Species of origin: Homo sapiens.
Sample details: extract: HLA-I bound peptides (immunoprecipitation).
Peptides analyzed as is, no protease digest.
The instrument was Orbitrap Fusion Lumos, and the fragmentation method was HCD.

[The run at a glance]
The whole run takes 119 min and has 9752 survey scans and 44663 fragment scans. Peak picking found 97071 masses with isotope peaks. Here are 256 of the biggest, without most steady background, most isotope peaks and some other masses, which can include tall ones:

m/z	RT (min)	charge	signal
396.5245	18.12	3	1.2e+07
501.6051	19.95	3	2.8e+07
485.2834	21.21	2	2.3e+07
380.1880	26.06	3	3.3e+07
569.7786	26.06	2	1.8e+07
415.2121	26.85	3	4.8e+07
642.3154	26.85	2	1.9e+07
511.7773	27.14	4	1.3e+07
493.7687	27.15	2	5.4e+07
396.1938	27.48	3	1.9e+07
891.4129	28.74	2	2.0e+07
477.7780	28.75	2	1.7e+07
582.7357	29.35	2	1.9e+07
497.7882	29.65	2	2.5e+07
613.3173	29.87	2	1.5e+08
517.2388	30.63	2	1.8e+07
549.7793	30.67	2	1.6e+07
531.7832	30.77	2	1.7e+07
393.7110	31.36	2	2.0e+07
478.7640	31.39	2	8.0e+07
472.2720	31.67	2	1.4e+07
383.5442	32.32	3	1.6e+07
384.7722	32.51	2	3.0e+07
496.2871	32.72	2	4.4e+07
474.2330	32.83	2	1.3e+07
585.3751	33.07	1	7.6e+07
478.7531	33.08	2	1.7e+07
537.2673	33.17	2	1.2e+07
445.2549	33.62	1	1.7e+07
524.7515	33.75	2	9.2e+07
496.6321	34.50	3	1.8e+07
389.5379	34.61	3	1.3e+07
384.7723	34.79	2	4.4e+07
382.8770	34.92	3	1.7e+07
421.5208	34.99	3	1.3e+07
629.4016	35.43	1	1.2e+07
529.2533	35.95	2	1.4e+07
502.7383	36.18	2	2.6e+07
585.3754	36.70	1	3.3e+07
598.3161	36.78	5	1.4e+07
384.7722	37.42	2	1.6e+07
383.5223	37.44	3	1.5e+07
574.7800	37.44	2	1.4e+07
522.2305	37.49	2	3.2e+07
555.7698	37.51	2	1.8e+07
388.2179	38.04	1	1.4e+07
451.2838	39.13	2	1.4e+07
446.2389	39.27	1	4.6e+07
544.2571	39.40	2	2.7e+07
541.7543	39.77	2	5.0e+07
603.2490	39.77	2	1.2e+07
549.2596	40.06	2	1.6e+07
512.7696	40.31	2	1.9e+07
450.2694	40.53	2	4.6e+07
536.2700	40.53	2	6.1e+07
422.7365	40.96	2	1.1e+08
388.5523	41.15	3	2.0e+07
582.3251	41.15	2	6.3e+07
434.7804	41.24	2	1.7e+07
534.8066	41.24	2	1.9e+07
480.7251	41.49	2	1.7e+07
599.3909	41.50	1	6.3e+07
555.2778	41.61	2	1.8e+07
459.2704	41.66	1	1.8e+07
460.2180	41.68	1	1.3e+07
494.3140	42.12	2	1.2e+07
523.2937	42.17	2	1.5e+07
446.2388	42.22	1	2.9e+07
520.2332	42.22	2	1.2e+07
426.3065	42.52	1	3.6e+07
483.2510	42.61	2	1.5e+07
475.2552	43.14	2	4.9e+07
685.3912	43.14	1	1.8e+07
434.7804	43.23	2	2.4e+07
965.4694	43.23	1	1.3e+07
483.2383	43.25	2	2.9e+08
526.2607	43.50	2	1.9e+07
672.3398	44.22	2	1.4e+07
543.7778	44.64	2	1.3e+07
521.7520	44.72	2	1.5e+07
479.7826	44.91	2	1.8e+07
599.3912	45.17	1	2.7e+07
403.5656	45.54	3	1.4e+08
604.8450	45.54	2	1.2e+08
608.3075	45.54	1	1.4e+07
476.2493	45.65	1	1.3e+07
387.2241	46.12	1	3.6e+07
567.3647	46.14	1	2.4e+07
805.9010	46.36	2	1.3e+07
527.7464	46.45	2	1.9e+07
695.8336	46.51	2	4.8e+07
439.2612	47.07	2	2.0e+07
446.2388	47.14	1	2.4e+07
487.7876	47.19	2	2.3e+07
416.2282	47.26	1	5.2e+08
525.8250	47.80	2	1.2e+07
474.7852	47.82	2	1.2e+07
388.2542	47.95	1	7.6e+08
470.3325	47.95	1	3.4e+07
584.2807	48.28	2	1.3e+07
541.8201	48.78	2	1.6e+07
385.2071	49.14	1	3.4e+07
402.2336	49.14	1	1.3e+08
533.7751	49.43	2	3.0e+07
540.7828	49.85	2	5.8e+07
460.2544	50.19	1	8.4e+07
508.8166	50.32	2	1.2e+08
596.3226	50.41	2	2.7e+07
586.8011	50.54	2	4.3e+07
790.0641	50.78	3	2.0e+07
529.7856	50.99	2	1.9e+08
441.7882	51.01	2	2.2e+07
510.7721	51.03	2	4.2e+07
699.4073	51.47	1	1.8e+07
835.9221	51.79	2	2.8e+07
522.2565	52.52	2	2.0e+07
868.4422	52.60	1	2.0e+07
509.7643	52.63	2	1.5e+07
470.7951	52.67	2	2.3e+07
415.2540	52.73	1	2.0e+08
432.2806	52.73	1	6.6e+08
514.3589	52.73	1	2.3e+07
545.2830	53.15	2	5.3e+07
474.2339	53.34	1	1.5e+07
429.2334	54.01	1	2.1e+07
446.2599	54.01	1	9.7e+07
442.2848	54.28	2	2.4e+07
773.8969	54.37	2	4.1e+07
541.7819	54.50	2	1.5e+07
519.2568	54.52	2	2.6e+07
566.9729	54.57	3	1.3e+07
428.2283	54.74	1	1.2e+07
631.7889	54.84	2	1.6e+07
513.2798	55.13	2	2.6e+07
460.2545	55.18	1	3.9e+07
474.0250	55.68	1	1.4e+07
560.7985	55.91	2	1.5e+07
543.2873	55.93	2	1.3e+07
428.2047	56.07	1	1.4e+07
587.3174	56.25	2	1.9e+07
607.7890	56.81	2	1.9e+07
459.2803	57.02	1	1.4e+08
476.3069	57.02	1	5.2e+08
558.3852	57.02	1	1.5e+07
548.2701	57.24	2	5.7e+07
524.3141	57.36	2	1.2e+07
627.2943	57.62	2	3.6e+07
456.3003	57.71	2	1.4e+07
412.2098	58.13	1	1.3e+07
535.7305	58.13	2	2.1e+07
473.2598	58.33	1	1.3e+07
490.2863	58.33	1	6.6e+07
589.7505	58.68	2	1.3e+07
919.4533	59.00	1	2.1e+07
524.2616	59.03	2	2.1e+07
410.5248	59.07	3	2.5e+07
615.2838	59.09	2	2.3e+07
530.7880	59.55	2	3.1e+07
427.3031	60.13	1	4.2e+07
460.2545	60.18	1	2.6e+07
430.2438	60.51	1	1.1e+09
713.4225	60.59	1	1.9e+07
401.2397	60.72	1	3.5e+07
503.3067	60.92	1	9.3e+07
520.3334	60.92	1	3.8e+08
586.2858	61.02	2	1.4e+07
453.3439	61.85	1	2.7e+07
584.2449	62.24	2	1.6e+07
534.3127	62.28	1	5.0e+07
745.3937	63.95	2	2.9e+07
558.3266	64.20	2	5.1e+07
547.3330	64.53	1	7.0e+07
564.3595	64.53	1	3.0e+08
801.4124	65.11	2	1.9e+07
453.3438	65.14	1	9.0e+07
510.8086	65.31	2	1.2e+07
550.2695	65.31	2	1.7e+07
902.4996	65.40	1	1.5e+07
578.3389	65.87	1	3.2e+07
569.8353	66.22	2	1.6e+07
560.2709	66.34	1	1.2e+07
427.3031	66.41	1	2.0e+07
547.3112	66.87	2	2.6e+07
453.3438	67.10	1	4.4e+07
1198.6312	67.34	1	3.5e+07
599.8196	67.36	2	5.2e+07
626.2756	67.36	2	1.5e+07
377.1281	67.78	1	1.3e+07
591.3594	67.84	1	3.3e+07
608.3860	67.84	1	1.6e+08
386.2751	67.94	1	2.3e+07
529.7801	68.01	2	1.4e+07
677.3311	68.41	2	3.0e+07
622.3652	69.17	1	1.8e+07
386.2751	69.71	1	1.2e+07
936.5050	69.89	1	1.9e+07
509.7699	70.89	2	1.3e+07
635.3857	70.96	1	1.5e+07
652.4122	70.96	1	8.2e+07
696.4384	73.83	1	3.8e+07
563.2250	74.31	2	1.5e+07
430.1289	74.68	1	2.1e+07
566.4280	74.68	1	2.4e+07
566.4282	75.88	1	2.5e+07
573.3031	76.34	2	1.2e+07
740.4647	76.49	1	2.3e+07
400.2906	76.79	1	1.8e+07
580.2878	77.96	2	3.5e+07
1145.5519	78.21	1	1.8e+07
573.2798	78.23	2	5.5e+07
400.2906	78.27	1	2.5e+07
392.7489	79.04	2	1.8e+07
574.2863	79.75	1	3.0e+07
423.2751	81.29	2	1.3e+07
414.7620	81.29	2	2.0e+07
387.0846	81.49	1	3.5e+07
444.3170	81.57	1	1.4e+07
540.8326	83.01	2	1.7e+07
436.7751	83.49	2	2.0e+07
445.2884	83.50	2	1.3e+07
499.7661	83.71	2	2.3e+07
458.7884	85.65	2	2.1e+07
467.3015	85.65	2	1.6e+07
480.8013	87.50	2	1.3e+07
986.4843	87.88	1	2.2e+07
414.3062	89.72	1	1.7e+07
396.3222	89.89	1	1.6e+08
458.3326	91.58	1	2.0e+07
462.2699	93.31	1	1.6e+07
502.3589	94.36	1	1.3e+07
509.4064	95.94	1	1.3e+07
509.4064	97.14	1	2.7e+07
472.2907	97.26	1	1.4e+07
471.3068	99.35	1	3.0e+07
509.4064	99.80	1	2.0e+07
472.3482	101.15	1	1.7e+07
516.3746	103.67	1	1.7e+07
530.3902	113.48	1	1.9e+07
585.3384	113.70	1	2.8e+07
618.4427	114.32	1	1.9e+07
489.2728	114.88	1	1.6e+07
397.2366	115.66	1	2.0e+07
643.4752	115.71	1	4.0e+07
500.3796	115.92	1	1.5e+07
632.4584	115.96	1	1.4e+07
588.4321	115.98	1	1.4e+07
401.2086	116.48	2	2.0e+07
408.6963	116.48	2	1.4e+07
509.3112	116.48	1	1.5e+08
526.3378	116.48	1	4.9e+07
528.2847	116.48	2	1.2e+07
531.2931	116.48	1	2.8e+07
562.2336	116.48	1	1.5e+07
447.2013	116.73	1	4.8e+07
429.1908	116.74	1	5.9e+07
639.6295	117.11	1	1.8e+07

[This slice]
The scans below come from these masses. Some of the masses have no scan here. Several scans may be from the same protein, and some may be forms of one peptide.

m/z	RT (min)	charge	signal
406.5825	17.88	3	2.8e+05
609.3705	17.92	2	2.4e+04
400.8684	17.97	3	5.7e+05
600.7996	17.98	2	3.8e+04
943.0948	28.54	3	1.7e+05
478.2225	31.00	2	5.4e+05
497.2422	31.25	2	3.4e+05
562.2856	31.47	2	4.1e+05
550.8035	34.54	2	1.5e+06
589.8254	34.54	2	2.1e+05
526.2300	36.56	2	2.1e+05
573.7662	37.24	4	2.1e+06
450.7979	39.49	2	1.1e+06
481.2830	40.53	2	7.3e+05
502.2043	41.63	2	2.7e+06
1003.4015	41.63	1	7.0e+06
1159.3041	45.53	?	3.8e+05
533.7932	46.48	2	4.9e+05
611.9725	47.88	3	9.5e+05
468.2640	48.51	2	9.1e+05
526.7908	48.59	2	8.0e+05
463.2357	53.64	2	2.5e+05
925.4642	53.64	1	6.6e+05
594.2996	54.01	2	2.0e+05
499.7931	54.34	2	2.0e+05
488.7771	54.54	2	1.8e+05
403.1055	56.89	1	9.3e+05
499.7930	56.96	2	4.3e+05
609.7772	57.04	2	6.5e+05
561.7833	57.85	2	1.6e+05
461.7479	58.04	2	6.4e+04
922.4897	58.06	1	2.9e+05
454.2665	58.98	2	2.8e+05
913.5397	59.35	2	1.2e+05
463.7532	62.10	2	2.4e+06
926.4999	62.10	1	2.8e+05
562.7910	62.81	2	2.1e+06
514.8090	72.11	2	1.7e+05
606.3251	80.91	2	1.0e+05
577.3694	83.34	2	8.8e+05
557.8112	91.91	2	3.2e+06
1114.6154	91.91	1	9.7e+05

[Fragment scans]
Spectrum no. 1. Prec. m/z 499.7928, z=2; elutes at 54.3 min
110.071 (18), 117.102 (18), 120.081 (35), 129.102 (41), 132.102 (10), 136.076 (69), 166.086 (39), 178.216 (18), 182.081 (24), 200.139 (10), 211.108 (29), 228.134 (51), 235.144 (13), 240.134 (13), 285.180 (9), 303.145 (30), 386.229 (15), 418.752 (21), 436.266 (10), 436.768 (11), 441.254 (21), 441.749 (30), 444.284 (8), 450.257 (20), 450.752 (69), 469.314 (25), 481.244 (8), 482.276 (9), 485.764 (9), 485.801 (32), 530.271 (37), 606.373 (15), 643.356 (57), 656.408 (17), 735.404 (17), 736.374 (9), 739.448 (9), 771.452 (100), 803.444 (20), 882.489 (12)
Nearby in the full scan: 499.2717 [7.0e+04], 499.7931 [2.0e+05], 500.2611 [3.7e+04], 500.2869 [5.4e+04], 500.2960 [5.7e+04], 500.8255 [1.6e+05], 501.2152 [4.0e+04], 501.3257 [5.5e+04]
Proposed peptides:
1) VQKLGGLHF [99%]
Marked peaks: 166.086 y1 | 303.145 y2 | 530.271 y5 | 643.356 y6 | 771.452 y7 | 386.229 y7^2+ | 450.257 y8^2+ | 228.134 b2 | 469.314 b4 | 882.489 y8-17 | 441.749 y8-17^2+ | 211.108 b2-17 | 200.139 a2 | 110.071 imm(H) | 120.081 imm(F)

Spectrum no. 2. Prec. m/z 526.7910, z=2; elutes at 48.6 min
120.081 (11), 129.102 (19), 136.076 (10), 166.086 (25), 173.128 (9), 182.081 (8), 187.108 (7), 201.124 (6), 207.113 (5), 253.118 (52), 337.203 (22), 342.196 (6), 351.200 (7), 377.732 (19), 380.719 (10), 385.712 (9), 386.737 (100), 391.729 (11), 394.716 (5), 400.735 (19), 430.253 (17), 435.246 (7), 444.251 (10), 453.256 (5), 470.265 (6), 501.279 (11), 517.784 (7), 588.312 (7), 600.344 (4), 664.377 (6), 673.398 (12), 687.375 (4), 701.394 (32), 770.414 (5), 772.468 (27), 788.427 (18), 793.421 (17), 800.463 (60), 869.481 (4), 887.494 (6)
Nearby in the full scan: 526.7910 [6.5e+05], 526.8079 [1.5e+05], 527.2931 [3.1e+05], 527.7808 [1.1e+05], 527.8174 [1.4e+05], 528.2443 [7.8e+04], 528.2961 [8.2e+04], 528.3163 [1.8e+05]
Proposed peptides:
1) RSKESLVSF [99%]
Marked peaks: 166.086 y1 | 253.118 y2 | 501.279 b4 | 588.312 b5 | 701.394 b6 | 351.200 b6^2+ | 800.463 b7 | 400.735 b7^2+ | 887.494 b8 | 444.251 b8^2+ | 342.196 b6-18^2+ | 391.729 b7-18^2+ | 869.481 b8-18 | 435.246 b8-18^2+ | 673.398 a6 | 772.468 a7 | 517.784 prec-18^2+ | 173.128 internal SL-28 | 187.108 internal VS | 201.124 internal SL | 120.081 imm(F)

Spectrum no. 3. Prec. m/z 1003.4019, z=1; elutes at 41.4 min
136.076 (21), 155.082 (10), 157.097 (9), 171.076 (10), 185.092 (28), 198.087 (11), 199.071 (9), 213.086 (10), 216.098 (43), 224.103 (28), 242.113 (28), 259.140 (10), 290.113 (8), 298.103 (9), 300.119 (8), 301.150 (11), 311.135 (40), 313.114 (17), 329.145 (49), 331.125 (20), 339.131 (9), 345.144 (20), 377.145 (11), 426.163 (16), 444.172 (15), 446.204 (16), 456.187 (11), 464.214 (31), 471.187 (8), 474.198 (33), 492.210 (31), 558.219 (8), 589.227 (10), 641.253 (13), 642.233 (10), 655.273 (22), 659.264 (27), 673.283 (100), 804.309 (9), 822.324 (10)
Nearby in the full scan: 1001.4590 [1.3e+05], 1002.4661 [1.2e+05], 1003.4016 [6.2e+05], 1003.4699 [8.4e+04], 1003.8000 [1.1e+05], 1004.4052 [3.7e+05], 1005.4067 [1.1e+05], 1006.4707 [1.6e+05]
Proposed peptides:
1) NTDPSGSYY [99%]
Marked peaks: 345.144 y2 | 673.283 y6 | 216.098 b2 | 331.125 b3 | 659.264 b7 | 822.324 b8 | 471.187 y4-18 | 558.219 y5-18 | 655.273 y6-18 | 641.253 b7-18 | 642.233 b7-17 | 804.309 b8-18 | 224.103 internal PSG-18 | 242.113 internal PSG | 300.119 internal DPS | 329.145 internal PSGS | 492.210 internal PSGSY | 136.076 imm(Y)

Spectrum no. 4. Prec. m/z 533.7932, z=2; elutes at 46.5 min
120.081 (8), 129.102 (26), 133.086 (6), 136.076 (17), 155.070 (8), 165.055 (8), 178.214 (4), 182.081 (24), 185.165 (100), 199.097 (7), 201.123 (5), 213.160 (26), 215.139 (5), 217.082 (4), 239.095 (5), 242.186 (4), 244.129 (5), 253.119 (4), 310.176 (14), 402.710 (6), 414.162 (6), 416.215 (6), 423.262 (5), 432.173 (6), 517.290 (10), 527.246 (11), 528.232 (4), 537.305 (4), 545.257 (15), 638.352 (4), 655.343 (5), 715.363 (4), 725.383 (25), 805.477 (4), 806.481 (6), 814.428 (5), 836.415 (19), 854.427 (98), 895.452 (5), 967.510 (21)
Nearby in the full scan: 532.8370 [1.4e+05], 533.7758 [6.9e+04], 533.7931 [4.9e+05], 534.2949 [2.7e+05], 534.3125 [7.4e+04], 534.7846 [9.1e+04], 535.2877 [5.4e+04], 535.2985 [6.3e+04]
Proposed peptides:
1) VIESTNLKY [99%]
Marked peaks: 182.081 y1 | 310.176 y2 | 423.262 y3 | 537.305 y4 | 638.352 y5 | 725.383 y6 | 854.427 y7 | 967.510 y8 | 213.160 b2 | 836.415 y7-18 | 185.165 a2 | 217.082 internal ES | 242.186 internal LK | 416.215 internal STNL | 432.173 internal ESTN | 136.076 imm(Y)

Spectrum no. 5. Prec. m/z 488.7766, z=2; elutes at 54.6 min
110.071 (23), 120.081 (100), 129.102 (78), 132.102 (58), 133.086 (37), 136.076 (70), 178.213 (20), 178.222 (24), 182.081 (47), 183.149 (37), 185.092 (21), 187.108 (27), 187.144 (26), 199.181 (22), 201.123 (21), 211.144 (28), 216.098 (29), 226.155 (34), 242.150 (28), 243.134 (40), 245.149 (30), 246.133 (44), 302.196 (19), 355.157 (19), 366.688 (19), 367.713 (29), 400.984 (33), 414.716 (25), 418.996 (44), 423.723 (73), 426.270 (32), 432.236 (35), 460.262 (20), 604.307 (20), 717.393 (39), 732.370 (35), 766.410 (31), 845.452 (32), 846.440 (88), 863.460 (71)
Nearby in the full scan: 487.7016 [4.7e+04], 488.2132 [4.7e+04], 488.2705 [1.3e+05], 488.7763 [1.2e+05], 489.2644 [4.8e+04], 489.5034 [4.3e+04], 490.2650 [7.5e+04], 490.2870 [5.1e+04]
Proposed peptides:
1) LPKSFGSQL [99%]
Marked peaks: 132.102 y1 | 766.410 y7 | 863.460 y8 | 432.236 y8^2+ | 211.144 b2 | 426.270 b4 | 717.393 b7 | 845.452 b8 | 242.150 y2-18 | 243.134 y2-17 | 846.440 y8-17 | 423.723 y8-17^2+ | 414.716 b8-17^2+ | 183.149 a2 | 216.098 internal SQ | 226.155 internal PK | 604.307 internal PKSFGS | 120.081 imm(F)

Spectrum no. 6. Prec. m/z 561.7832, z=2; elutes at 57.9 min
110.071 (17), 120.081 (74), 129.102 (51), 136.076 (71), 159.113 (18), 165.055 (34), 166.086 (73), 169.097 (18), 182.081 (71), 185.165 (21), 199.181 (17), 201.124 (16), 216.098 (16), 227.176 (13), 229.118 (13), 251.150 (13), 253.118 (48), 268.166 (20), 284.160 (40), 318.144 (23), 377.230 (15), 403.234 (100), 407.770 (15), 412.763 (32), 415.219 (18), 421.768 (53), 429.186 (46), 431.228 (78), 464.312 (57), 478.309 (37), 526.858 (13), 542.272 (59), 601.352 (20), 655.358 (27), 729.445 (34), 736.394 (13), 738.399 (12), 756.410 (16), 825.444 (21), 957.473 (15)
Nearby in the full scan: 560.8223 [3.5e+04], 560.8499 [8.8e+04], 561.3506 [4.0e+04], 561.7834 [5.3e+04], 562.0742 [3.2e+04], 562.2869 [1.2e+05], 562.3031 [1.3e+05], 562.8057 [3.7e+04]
Proposed peptides:
1) YQHLITNSF [99%]
Marked peaks: 166.086 y1 | 253.118 y2 | 429.186 b3 | 542.272 b4 | 655.358 b5 | 756.410 b6 | 957.473 b8 | 738.399 b6-18 | 110.071 imm(H) | 120.081 imm(F) | 136.076 imm(Y)

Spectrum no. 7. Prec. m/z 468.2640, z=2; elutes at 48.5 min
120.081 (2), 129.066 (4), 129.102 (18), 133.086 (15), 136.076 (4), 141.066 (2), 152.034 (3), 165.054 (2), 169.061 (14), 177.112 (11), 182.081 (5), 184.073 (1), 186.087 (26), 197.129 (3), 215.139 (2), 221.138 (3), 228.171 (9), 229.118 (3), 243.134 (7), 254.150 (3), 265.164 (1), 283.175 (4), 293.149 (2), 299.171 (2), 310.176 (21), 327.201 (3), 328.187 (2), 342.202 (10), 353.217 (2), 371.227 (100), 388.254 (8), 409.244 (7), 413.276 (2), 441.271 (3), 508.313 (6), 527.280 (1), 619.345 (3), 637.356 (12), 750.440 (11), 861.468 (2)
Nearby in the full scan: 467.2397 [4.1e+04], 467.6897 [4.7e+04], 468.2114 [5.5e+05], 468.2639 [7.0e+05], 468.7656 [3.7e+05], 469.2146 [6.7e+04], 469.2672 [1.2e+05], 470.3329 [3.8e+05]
Proposed peptides:
1) GQIEVVKY [99%]
Marked peaks: 182.081 y1 | 310.176 y2 | 409.244 y3 | 508.313 y4 | 637.356 y5 | 750.440 y6 | 186.087 b2 | 299.171 b3 | 527.280 b5 | 293.149 y2-17 | 619.345 y5-18 | 861.468 y7-17 | 169.061 b2-17 | 328.187 internal EVV | 342.202 internal IEV | 441.271 internal IEVV | 136.076 imm(Y)

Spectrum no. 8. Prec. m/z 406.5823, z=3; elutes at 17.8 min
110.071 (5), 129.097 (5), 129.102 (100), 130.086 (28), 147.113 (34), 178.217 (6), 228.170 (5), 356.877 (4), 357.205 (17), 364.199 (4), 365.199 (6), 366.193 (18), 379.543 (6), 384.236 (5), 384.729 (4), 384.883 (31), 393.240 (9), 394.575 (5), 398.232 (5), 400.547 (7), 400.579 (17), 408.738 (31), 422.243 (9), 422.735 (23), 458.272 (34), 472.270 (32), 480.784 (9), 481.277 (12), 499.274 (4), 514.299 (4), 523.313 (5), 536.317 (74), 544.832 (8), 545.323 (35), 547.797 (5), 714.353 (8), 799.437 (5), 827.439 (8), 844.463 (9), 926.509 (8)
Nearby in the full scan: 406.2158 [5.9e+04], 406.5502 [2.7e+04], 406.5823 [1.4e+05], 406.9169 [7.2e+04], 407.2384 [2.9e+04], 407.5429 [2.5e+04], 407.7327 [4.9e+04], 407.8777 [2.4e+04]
Proposed peptides:
1) RTRETSIVKK [90%]
Marked peaks: 147.113 y1 | 366.193 b6^2+ | 844.463 b7 | 422.735 b7^2+ | 472.270 b8^2+ | 536.317 b9^2+ | 129.102 y1-18 | 130.086 y1-17 | 714.353 b6-17 | 827.439 b7-17 | 926.509 b8-17 | 400.579 prec-18^3+ | 228.170 internal VK

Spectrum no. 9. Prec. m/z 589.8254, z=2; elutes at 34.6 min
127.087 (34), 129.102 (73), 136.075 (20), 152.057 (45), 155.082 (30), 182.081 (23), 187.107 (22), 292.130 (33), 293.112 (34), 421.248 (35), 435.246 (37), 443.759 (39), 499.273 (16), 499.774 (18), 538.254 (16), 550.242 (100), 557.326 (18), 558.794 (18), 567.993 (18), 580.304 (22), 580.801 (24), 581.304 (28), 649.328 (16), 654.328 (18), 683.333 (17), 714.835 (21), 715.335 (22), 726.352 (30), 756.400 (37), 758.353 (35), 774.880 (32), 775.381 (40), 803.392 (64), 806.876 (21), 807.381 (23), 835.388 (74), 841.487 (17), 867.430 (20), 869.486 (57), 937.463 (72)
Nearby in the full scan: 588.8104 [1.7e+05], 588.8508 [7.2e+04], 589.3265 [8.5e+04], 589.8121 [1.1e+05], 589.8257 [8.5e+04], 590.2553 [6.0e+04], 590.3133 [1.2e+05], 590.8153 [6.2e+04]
Proposed peptides:
1) KIYEVDGVQK [60%]
2) KGGSFPLSIVSS [5%]
Another sequence also explains some of the peaks.
Marked peaks (best match): 937.463 y8 | 129.102 y1-18 | 756.400 y7-18 | 581.304 prec-17^2+ | 136.075 imm(Y)

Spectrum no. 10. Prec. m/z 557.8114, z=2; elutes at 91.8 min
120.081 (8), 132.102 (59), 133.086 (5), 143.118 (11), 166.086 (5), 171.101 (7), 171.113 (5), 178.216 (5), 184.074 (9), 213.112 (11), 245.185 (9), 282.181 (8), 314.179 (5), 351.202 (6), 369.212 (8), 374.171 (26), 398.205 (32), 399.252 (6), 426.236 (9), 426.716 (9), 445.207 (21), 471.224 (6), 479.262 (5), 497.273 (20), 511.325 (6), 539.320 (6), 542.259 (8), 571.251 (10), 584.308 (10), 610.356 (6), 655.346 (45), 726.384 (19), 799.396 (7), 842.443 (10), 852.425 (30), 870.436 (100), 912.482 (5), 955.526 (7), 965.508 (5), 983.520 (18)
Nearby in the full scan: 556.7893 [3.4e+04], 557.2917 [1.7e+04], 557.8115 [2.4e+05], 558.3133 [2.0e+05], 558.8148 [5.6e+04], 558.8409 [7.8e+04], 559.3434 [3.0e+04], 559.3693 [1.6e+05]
Proposed peptides:
1) APFEPLASGIL [99%]
Marked peaks: 132.102 y1 | 245.185 y2 | 445.207 b4 | 542.259 b5 | 655.346 b6 | 726.384 b7 | 870.436 b9 | 983.520 b10 | 852.425 b9-18 | 965.508 b10-18 | 842.443 a9 | 955.526 a10 | 143.118 internal GI-28 | 171.113 internal GI | 282.181 internal PLA | 369.212 internal PLAS | 374.171 internal PFE | 426.236 internal PLASG | 471.224 internal PFEP | 539.320 internal PLASGI | 584.308 internal PFEPL | 120.081 imm(F)

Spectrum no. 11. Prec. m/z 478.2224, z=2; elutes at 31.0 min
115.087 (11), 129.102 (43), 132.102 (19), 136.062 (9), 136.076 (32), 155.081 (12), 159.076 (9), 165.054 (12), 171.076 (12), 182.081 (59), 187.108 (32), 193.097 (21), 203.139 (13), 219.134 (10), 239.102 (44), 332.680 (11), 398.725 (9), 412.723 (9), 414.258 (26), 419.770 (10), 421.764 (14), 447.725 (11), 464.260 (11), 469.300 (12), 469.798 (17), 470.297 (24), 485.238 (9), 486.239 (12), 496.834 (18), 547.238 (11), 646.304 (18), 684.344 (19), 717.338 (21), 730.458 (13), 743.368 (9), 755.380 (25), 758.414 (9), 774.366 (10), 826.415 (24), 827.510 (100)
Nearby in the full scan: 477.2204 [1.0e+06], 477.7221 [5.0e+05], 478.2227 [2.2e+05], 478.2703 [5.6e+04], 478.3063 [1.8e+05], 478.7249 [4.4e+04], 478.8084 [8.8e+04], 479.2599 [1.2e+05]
Proposed peptides:
1) KSDSEVAGY [98%]
Marked peaks: 182.081 y1 | 239.102 y2 | 547.238 b5 | 646.304 b6 | 717.338 b7 | 774.366 b8 | 136.076 imm(Y)

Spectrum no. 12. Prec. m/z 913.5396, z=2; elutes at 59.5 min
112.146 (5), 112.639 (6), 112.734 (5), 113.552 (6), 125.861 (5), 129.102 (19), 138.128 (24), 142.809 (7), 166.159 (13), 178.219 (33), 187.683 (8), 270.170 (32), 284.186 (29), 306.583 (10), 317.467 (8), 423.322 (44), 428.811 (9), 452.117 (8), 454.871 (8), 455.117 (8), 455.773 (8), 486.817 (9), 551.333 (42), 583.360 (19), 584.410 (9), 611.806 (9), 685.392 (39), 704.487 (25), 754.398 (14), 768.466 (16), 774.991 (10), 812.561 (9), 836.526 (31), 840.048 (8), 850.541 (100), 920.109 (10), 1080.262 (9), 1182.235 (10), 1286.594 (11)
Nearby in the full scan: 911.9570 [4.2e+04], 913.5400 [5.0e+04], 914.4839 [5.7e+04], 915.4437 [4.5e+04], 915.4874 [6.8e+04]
Proposed peptides: none found

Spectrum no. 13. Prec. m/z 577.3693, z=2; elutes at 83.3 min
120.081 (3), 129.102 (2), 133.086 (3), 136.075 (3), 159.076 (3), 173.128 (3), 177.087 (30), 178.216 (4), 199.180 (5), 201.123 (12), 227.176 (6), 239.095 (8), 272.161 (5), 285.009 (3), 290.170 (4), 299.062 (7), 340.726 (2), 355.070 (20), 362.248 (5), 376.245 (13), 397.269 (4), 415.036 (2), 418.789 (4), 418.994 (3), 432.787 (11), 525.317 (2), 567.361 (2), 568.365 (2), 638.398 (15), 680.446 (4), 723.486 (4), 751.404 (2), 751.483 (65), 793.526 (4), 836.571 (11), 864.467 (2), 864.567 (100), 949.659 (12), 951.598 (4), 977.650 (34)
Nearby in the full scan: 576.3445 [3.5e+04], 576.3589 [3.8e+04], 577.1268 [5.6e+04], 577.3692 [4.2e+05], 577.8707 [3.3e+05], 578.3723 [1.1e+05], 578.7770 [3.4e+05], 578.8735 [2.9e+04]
Proposed peptides:
1) APRTVLLLLSA [95%]
Marked peaks: 177.087 y2 | 290.170 y3 | 525.317 b5 | 638.398 b6 | 751.483 b7 | 376.245 b7^2+ | 864.567 b8 | 432.787 b8^2+ | 977.650 b9 | 159.076 y2-18 | 272.161 y3-18 | 723.486 a7 | 836.571 a8 | 949.659 a9 | 568.365 prec-18^2+ | 173.128 internal TV-28 | 199.180 internal LL-28 | 201.123 internal TV | 227.176 internal LL | 567.361 internal PRTVL | 680.446 internal PRTVLL

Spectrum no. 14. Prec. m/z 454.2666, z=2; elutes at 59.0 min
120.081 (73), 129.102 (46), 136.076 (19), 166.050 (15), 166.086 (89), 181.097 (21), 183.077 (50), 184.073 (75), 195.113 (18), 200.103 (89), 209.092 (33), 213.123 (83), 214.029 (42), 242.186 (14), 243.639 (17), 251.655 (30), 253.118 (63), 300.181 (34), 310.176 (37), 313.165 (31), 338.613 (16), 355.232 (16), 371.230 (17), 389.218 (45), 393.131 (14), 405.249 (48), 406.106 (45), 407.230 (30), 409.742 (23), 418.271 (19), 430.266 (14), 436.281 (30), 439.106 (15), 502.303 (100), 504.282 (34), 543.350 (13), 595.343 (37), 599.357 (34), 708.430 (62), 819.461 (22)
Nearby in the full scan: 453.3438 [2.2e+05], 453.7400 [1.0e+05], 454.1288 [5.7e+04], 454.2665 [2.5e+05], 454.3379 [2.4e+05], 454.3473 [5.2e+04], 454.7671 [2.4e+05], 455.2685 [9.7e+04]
Proposed peptides:
1) AQIKTLSF [99%]
Marked peaks: 166.086 y1 | 253.118 y2 | 595.343 y5 | 708.430 y6 | 200.103 b2 | 819.461 y7-17 | 409.742 y7-18^2+ | 183.077 b2-17 | 430.266 internal KTLS | 120.081 imm(F)

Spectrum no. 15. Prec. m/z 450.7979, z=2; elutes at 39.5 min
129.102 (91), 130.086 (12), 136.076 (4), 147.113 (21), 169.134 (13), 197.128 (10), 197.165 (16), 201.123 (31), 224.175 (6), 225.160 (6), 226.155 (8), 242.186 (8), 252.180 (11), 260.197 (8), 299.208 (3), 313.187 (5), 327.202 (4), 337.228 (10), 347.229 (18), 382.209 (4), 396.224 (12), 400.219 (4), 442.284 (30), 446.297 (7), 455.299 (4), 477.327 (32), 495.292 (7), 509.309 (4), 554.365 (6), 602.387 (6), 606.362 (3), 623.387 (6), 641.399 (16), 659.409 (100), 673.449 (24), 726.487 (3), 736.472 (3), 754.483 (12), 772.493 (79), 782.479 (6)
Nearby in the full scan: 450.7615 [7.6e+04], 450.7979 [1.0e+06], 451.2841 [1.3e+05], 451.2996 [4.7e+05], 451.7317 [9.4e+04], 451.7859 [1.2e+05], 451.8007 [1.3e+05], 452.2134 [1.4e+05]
Proposed peptides:
1) KLGGVVSIK [99%]
Marked peaks: 147.113 y1 | 260.197 y2 | 347.229 y3 | 446.297 y4 | 602.387 y6 | 659.409 y7 | 772.493 y8 | 242.186 b2 | 299.208 b3 | 455.299 b5 | 554.365 b6 | 641.399 b7 | 754.483 b8 | 129.102 y1-18 | 130.086 y1-17 | 224.175 b2-18 | 225.160 b2-17 | 623.387 b7-18 | 736.472 b8-18 | 726.487 a8 | 442.284 prec-17^2+ | 201.123 internal SI | 313.187 internal GGVV | 327.202 internal LGGV

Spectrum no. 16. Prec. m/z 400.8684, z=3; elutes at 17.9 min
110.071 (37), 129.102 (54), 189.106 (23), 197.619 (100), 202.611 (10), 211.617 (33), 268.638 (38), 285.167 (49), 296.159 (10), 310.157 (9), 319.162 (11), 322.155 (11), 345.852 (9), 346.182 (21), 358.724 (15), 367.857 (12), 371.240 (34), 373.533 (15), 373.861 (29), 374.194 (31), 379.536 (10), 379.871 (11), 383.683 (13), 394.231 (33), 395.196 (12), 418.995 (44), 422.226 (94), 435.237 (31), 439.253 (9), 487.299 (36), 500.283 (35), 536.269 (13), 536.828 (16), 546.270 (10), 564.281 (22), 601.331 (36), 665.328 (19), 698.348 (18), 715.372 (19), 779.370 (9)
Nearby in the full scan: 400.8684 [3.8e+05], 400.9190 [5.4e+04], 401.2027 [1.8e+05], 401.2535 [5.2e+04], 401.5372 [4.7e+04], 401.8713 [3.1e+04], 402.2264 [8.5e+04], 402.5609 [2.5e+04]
Proposed peptides:
1) RQHNTEIRM(+15.99) [99%]
Marked peaks: 322.155 y2 | 435.237 y3 | 564.281 y4 | 665.328 y5 | 779.370 y6 | 285.167 b2 | 422.226 b3 | 211.617 b3^2+ | 536.269 b4 | 268.638 b4^2+ | 319.162 b5^2+ | 383.683 b6^2+ | 371.240 y3-64 | 500.283 y4-64 | 546.270 y4-18 | 601.331 y5-64 | 715.372 y6-64 | 202.611 b3-18^2+ | 310.157 b5-18^2+ | 394.231 a3 | 379.536 prec-64^3+ | 395.196 prec-17^3+ | 110.071 imm(H) | 379.871 prec-64^3+ iso1

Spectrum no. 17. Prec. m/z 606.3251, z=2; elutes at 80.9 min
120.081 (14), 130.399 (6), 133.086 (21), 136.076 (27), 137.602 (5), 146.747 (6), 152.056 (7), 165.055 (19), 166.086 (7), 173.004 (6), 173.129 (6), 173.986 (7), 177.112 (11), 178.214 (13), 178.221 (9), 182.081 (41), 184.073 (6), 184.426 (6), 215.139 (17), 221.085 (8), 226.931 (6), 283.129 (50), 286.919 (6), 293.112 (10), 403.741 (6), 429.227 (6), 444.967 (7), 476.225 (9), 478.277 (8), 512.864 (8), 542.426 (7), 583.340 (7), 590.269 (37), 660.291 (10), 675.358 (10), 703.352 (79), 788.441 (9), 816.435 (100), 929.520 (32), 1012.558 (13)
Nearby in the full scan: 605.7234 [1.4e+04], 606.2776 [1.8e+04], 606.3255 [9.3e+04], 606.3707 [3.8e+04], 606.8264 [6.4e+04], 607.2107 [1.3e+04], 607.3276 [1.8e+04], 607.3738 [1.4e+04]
Proposed peptides:
1) (-17.03)-QQVHNLLLTY [99%]
Marked peaks: 182.081 y1 | 283.129 y2 | 476.225 b4 | 590.269 b5 | 703.352 b6 | 816.435 b7 | 929.520 b8 | 1012.558 b9-18 | 675.358 a6 | 788.441 a7 | 215.139 internal LT | 478.277 internal HNLL | 136.076 imm(Y)

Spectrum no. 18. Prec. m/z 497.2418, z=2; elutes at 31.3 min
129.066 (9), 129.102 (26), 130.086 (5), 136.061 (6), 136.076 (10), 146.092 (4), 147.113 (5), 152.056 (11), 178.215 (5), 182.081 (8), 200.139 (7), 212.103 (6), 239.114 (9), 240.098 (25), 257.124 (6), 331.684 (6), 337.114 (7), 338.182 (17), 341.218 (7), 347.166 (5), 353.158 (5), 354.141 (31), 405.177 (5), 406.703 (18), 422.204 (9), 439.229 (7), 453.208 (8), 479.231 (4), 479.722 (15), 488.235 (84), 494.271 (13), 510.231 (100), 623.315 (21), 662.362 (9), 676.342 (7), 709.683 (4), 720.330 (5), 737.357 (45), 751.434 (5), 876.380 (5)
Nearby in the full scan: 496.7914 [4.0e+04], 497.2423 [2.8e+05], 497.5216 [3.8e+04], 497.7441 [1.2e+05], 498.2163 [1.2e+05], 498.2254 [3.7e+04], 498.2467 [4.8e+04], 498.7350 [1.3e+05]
Proposed peptides:
1) QQNIGDRY [99%]
Marked peaks: 182.081 y1 | 338.182 y2 | 453.208 y3 | 510.231 y4 | 623.315 y5 | 737.357 y6 | 257.124 b2 | 406.703 b7^2+ | 720.330 y6-17 | 239.114 b2-18 | 240.098 b2-17 | 353.158 b3-18 | 354.141 b3-17 | 488.235 prec-18^2+ | 136.076 imm(Y)

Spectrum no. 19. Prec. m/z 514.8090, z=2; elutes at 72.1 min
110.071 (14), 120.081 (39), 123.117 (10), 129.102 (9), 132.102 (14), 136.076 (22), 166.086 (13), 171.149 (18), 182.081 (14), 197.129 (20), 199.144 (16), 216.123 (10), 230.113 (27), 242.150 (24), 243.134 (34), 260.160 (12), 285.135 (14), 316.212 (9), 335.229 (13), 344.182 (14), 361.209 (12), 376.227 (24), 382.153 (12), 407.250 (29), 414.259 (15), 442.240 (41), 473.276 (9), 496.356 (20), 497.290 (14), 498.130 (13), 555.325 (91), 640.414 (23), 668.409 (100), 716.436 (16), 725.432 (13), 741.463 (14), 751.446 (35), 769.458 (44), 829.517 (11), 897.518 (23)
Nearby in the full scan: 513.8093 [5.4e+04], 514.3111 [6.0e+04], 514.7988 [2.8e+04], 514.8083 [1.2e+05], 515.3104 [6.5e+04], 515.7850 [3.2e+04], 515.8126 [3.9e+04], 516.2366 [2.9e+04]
Proposed peptides:
1) RVADILTQL [90%]
Marked peaks: 132.102 y1 | 260.160 y2 | 361.209 y3 | 442.240 b4 | 555.325 b5 | 668.409 b6 | 769.458 b7 | 897.518 b8 | 242.150 y2-18 | 243.134 y2-17 | 344.182 y3-17 | 751.446 b7-18 | 376.227 b7-18^2+ | 640.414 a6 | 741.463 a7 | 230.113 internal TQ

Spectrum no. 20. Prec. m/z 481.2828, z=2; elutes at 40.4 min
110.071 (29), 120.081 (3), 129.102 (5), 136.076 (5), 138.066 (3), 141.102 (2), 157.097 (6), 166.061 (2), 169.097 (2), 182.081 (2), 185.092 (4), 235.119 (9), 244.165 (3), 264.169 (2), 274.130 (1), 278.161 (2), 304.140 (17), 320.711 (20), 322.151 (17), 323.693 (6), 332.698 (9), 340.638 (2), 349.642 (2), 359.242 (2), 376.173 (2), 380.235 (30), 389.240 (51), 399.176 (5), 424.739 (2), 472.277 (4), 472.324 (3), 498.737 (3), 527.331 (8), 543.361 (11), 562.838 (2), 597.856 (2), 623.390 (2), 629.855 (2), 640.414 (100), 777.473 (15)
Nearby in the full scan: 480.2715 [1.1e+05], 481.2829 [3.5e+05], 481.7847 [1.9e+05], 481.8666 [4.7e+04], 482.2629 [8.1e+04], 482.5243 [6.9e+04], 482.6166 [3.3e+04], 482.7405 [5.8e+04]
Proposed peptides:
1) SPHPAIARL [99%]
Marked peaks: 359.242 y3 | 472.324 y4 | 543.361 y5 | 640.414 y6 | 320.711 y6^2+ | 777.473 y7 | 389.240 y7^2+ | 185.092 b2 | 322.151 b3 | 623.390 y6-17 | 304.140 b3-18 | 157.097 a2 | 472.277 prec-18^2+ | 141.102 internal PA-28 | 169.097 internal PA | 235.119 internal PH | 110.071 imm(H)

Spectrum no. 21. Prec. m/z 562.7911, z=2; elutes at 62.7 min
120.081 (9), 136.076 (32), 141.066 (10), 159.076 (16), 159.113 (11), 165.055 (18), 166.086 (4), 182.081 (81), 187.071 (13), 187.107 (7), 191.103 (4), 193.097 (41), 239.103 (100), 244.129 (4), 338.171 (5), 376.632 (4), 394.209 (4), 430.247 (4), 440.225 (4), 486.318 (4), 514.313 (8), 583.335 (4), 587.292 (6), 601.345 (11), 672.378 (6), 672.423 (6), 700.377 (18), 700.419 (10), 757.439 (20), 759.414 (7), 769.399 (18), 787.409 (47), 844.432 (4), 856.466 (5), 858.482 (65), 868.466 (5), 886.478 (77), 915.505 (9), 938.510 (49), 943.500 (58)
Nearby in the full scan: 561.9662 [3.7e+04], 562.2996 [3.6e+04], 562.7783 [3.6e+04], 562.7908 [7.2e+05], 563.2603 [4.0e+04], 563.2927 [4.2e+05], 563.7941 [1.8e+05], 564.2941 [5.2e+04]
Proposed peptides:
1) GEPRFISVGY [99%]
Marked peaks: 182.081 y1 | 239.103 y2 | 338.171 y3 | 938.510 y8 | 187.071 b2 | 440.225 b4 | 587.292 b5 | 700.377 b6 | 787.409 b7 | 394.209 b7^2+ | 886.478 b8 | 943.500 b9 | 769.399 b7-18 | 868.466 b8-18 | 159.076 a2 | 672.378 a6 | 759.414 a7 | 858.482 a8 | 915.505 a9 | 159.113 internal SV-28 | 187.107 internal SV | 244.129 internal SVG | 514.313 internal PRFI | 601.345 internal PRFIS | 120.081 imm(F) | 136.076 imm(Y)

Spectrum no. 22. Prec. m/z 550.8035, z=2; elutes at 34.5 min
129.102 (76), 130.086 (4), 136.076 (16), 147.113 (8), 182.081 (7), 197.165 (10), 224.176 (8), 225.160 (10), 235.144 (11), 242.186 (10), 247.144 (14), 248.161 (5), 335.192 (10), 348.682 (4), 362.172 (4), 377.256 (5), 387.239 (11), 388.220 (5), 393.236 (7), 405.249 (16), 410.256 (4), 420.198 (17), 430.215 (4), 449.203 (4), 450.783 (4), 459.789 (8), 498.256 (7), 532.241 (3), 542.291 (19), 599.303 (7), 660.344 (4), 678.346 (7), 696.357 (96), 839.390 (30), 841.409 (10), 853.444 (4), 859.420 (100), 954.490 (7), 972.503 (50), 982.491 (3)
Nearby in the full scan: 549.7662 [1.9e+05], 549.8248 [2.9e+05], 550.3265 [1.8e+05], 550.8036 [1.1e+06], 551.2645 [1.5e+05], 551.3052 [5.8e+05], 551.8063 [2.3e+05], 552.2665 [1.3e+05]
Proposed peptides:
1) KLYPTYSTK [99%]
Marked peaks: 147.113 y1 | 248.161 y2 | 335.192 y3 | 498.256 y4 | 599.303 y5 | 696.357 y6 | 348.682 y6^2+ | 859.420 y7 | 430.215 y7^2+ | 972.503 y8 | 242.186 b2 | 405.249 b3 | 853.444 b7 | 954.490 b8 | 129.102 y1-18 | 130.086 y1-17 | 678.346 y6-18 | 841.409 y7-18 | 224.176 b2-18 | 225.160 b2-17 | 387.239 b3-18 | 388.220 b3-17 | 377.256 a3 | 542.291 prec-17^2+ | 362.172 internal YPT | 449.203 internal PTYS | 136.076 imm(Y)

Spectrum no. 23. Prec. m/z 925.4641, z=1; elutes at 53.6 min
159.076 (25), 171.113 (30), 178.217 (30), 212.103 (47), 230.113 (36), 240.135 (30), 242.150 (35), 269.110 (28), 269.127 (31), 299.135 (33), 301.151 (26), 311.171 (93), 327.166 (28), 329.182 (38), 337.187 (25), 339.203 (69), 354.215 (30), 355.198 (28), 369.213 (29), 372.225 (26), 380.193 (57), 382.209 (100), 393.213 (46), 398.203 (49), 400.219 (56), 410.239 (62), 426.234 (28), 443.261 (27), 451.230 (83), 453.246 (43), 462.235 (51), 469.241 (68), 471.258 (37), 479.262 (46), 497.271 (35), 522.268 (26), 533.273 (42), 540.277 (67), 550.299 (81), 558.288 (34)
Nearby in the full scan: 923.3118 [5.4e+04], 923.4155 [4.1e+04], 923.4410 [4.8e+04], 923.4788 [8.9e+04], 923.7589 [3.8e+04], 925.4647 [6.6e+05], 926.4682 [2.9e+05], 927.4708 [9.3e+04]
Proposed peptides:
1) GLASAASVSY [99%]
Marked peaks: 269.110 y2 | 171.113 b2 | 242.150 b3 | 329.182 b4 | 400.219 b5 | 471.258 b6 | 558.288 b7 | 382.209 b5-18 | 453.246 b6-18 | 540.277 b7-18 | 372.225 a5 | 443.261 a6 | 212.103 internal ASA-18 | 230.113 internal ASA | 301.151 internal ASAA

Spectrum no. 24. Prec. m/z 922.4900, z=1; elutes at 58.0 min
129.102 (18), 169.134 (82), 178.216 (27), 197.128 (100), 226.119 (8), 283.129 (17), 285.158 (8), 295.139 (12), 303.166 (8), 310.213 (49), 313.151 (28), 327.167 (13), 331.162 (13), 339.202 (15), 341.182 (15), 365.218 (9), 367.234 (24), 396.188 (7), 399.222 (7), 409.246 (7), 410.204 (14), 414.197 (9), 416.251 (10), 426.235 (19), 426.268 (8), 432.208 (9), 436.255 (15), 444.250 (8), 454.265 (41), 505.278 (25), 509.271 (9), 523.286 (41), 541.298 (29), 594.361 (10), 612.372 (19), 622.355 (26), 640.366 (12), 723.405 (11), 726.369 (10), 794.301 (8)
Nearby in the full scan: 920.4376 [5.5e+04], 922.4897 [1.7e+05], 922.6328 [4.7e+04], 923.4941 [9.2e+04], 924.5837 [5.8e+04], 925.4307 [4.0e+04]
Proposed peptides:
1) PVIGSSVTY [99%]
Marked peaks: 283.129 y2 | 726.369 y7 | 197.128 b2 | 310.213 b3 | 367.234 b4 | 454.265 b5 | 541.298 b6 | 640.366 b7 | 436.255 b5-18 | 523.286 b6-18 | 622.355 b7-18 | 723.405 b8-18 | 169.134 a2 | 426.268 a5 | 612.372 a7 | 331.162 internal GSSV

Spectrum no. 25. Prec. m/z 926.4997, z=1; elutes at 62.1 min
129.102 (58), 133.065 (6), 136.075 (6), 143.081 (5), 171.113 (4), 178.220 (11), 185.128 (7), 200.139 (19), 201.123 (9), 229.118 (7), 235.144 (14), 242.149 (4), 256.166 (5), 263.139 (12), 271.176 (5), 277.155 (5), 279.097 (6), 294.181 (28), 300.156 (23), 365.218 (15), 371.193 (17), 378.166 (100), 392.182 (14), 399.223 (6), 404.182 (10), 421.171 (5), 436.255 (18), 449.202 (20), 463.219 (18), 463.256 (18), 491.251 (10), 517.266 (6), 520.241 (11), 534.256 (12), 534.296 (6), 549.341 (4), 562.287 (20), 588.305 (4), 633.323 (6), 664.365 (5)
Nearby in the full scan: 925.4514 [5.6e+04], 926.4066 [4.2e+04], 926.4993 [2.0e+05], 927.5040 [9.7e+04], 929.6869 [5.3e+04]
Proposed peptides:
1) VYDIAAKF [99%]
Marked peaks: 294.181 y2 | 365.218 y3 | 436.255 y4 | 549.341 y5 | 664.365 y6 | 263.139 b2 | 378.166 b3 | 491.251 b4 | 562.287 b5 | 633.323 b6 | 235.144 a2 | 463.256 a4 | 534.296 a5 | 143.081 internal AA | 185.128 internal IA | 200.139 internal AK | 201.123 internal DI-28 | 229.118 internal DI | 256.166 internal IAA | 271.176 internal AAK | 279.097 internal YD | 300.156 internal DIA | 371.193 internal DIAA | 392.182 internal YDI | 463.219 internal YDIA | 136.075 imm(Y)

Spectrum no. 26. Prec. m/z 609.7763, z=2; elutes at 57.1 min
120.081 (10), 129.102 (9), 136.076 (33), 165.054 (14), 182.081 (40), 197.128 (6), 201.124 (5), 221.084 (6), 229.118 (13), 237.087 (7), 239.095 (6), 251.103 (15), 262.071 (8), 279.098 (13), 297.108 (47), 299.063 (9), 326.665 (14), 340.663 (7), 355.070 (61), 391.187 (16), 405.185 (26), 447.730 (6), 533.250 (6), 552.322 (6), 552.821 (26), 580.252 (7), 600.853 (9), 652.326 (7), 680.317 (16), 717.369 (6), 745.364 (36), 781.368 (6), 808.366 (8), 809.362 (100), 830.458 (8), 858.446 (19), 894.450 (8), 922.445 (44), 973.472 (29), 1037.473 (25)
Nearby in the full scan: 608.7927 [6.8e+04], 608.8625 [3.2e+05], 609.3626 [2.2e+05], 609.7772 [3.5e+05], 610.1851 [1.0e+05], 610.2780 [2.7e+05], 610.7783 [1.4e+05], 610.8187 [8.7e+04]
Proposed peptides:
1) TQRM(+15.99)FEIDY [99%]
Marked peaks: 182.081 y1 | 297.108 y2 | 533.250 b4 | 680.317 b5 | 340.663 b5^2+ | 809.362 b6 | 405.185 b6^2+ | 922.445 b7 | 1037.473 b8 | 279.098 y2-18 | 745.364 b6-64 | 858.446 b7-64 | 973.472 b8-64 | 652.326 a5 | 781.368 a6 | 894.450 a7 | 201.124 internal ID-28 | 229.118 internal ID | 580.252 internal RM(+15.99)FE | 120.081 imm(F) | 136.076 imm(Y)

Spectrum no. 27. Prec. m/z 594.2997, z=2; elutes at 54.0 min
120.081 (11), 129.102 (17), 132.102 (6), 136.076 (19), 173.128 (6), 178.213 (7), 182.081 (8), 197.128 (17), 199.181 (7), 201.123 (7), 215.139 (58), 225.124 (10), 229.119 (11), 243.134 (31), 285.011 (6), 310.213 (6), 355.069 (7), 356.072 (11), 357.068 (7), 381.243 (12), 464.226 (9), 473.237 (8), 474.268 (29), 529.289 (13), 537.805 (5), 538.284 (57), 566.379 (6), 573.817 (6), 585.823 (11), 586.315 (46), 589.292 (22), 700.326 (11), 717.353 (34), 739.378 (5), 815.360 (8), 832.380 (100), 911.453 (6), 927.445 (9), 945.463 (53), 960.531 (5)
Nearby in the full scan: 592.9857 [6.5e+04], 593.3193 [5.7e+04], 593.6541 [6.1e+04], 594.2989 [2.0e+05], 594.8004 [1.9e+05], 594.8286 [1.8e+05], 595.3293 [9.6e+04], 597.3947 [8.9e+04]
Proposed peptides:
1) ELIDQDARDL [99%]
Marked peaks: 132.102 y1 | 474.268 y4 | 589.292 y5 | 717.353 y6 | 832.380 y7 | 945.463 y8 | 473.237 y8^2+ | 243.134 b2 | 229.119 y2-18 | 700.326 y6-17 | 815.360 y7-17 | 927.445 y8-18 | 464.226 y8-18^2+ | 225.124 b2-18 | 215.139 a2

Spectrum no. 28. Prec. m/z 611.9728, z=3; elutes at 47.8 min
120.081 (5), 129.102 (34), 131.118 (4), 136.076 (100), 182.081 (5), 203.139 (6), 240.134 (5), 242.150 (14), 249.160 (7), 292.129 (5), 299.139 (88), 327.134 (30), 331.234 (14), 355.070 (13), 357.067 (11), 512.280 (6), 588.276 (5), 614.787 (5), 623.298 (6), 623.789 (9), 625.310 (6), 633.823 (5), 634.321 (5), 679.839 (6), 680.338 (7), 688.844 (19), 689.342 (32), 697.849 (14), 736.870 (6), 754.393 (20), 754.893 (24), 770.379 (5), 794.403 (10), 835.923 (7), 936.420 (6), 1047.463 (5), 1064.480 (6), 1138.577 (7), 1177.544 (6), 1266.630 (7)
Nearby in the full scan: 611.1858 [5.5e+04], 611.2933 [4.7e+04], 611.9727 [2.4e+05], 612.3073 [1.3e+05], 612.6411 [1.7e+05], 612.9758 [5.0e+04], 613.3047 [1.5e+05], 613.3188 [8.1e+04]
Proposed peptides:
1) YYIQQDTKGDYQKAL [99%]
Marked peaks: 203.139 y2 | 331.234 y3 | 794.403 y7 | 512.280 y9^2+ | 1138.577 y10 | 1266.630 y11 | 633.823 y11^2+ | 697.849 y12^2+ | 754.393 y13^2+ | 835.923 y14^2+ | 327.134 b2 | 625.310 y11-17^2+ | 688.844 y12-18^2+ | 689.342 y12-17^2+ | 299.139 a2 | 242.150 internal IQ | 292.129 internal YQ | 136.076 imm(Y) | 634.321 y11^2+ iso1 | 754.893 y13^2+ iso1

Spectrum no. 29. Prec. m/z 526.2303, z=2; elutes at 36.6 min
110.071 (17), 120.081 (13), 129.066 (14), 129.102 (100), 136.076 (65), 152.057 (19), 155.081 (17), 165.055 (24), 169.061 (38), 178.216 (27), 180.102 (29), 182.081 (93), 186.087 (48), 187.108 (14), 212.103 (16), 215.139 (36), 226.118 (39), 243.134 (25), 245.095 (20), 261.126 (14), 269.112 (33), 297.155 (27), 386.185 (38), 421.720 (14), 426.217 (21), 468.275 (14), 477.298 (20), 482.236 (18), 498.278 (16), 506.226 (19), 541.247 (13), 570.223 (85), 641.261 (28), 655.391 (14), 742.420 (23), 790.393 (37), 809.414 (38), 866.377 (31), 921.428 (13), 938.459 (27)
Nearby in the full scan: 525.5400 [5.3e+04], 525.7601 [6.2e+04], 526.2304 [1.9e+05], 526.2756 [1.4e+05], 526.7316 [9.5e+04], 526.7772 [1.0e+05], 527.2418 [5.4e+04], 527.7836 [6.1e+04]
Proposed peptides:
1) GQPQAPM(+15.99)GSY [99%]
Marked peaks: 182.081 y1 | 269.112 y2 | 570.223 y5 | 641.261 y6 | 866.377 y8 | 186.087 b2 | 482.236 b5 | 506.226 y5-64 | 169.061 b2-17 | 297.155 internal PQA | 541.247 internal PQAPM(+15.99) | 136.076 imm(Y)

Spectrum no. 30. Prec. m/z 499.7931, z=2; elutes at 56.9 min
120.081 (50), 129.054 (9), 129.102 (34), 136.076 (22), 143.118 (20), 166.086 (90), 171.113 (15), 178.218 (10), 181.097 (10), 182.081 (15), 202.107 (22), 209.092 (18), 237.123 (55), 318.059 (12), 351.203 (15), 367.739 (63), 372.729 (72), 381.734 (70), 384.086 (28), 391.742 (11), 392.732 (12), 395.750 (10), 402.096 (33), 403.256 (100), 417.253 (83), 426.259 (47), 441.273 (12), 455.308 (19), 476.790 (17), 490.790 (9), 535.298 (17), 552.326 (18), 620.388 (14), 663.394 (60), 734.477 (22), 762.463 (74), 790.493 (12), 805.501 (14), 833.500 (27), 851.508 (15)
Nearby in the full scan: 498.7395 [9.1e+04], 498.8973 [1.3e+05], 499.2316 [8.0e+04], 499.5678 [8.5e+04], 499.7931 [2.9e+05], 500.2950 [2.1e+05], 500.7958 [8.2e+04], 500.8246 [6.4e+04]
Proposed peptides:
1) (-17.03)-QPGIRKVAF [99%]
Marked peaks: 166.086 y1 | 237.123 y2 | 620.388 y5 | 790.493 y7 | 395.750 y7^2+ | 209.092 b2 | 535.298 b5 | 663.394 b6 | 762.463 b7 | 381.734 b7^2+ | 833.500 b8 | 417.253 b8^2+ | 372.729 b7-18^2+ | 181.097 a2 | 805.501 a8 | 490.790 prec-18^2+ | 143.118 internal GI-28 | 171.113 internal GI | 455.308 internal GIRK | 120.081 imm(F)

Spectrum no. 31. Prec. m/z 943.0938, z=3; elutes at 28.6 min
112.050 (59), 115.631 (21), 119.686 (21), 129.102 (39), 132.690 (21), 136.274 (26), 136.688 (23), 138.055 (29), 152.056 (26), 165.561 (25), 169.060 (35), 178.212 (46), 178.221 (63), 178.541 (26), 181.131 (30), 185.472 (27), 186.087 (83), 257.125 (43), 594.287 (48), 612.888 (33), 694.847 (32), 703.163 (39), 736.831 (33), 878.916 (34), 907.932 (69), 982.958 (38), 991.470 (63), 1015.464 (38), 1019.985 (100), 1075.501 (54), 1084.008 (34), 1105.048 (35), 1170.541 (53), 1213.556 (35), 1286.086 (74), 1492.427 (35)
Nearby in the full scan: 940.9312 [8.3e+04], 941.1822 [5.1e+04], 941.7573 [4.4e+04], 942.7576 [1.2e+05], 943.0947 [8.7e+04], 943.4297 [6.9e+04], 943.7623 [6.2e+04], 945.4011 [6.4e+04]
Proposed peptides: not identified

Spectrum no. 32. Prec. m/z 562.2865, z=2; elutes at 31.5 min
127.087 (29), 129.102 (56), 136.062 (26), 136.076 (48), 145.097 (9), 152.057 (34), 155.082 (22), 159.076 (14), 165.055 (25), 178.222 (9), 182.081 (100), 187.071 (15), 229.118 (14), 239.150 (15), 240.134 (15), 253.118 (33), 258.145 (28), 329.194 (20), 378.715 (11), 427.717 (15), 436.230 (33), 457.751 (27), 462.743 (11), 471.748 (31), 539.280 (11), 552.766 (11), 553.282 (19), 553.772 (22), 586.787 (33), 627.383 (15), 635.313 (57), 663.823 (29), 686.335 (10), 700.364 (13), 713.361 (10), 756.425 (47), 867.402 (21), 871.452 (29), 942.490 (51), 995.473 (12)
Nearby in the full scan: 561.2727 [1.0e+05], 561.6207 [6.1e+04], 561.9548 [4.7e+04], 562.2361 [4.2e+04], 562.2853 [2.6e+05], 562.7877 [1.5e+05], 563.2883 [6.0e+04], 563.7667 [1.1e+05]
Proposed peptides:
1) KQKELEDAY [99%]
Marked peaks: 182.081 y1 | 253.118 y2 | 867.402 y7 | 995.473 y8 | 627.383 b5 | 756.425 b6 | 378.715 b6^2+ | 871.452 b7 | 436.230 b7^2+ | 942.490 b8 | 471.748 b8^2+ | 239.150 b2-18 | 240.134 b2-17 | 427.717 b7-17^2+ | 462.743 b8-18^2+ | 553.282 prec-18^2+ | 553.772 prec-17^2+ | 159.076 internal DA-28 | 187.071 internal DA | 258.145 internal KE | 136.076 imm(Y)

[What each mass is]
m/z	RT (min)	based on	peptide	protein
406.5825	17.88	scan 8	RTRETSIVKK	RASA4 (or a close relative)
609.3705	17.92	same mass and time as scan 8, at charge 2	RTRETSIVKK	RASA4 (or a close relative)
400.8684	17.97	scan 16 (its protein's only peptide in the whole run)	RQHNTEIRM(+15.99)	FKBP15 (rests on one peptide)
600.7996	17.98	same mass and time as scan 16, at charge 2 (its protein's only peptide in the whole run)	RQHNTEIRM(+15.99)	FKBP15 (rests on one peptide)
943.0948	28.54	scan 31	unknown	-
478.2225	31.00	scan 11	KSDSEVAGY	CPVL
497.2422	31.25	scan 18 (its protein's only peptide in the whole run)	QQNIGDRY	LMO2 (rests on one peptide)
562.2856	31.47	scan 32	KQKELEDAY	CCDC124
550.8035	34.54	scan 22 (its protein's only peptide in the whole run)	KLYPTYSTK	GPLD1 (rests on one peptide)
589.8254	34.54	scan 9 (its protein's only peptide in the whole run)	KIYEVDGVQK (uncertain)	KIF16B, if the peptide is right (rests on one peptide)
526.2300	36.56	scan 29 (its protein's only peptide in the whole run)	GQPQAPM(+15.99)GSY	NCOA5 (rests on one peptide)
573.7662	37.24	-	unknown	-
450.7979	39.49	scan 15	KLGGVVSIK	TRRAP
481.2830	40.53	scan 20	SPHPAIARL	C4A (or a close relative)
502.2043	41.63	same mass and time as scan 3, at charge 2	NTDPSGSYY	EXOC3L1
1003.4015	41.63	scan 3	NTDPSGSYY	EXOC3L1
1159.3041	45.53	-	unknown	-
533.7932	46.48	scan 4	VIESTNLKY	TRRAP
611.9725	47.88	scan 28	YYIQQDTKGDYQKAL	ANXA2 (or a close relative)
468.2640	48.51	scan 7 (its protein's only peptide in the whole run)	GQIEVVKY	ANKRD52 (rests on one peptide)
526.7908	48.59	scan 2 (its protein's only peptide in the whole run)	RSKESLVSF	DNAJC10 (rests on one peptide)
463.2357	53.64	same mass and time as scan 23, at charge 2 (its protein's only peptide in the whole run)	GLASAASVSY	SLC22A7 (rests on one peptide)
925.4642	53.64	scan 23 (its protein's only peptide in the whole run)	GLASAASVSY	SLC22A7 (rests on one peptide)
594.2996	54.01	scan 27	ELIDQDARDL	ANXA2
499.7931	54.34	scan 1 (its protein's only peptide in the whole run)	VQKLGGLHF	THOC5 (rests on one peptide)
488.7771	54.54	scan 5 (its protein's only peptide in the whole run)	LPKSFGSQL	FAM13A (rests on one peptide)
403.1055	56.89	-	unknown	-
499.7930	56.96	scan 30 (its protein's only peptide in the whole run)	(-17.03)-QPGIRKVAF	ALDH16A1 (rests on one peptide)
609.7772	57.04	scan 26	TQRM(+15.99)FEIDY	GLB1
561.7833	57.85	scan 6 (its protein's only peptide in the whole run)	YQHLITNSF	ARIH1 (rests on one peptide)
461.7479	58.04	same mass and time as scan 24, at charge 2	PVIGSSVTY	GLB1
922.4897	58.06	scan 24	PVIGSSVTY	GLB1
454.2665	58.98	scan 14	AQIKTLSF	TRRAP
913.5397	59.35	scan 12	unknown	-
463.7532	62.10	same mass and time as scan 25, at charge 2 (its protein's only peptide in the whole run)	VYDIAAKF	AGPS (rests on one peptide)
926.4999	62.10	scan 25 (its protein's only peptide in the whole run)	VYDIAAKF	AGPS (rests on one peptide)
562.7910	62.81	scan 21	GEPRFISVGY	HLA-B (or a close relative)
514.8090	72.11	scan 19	RVADILTQL	API5
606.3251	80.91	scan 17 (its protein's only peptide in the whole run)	(-17.03)-QQVHNLLLTY	ARL6IP1 (rests on one peptide)
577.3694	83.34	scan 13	APRTVLLLLSA	HLA-B
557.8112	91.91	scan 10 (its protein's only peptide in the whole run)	APFEPLASGIL	TIMP1 (rests on one peptide)
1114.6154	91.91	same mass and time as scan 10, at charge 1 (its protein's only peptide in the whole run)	APFEPLASGIL	TIMP1 (rests on one peptide)

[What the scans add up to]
- Scans 4, 14 and 15: 3 peptides of Transformation/transcription domain-associated protein (TRRAP, Q9Y4A5). These scans cover residues 283-290, 1157-1165 and 3104-3112 of its 3859 residues.
- Scans 13 and 21: 2 peptides of HLA class I histocompatibility antigen, B alpha chain (HLA-B, P01889). These scans cover residues 5-15 and 42-51 of its 362 residues. 1 of the peptides could also come from a close relative.
- Scans 24 and 26: 2 peptides of Beta-galactosidase (GLB1, P16278). These scans cover residues 28-36 and 642-650 of its 677 residues.
- Scans 27 and 28: 2 peptides of Annexin A2 (ANXA2, P07355). These scans cover residues 189-198 and 317-331 of its 339 residues. 1 of the peptides could also come from a close relative.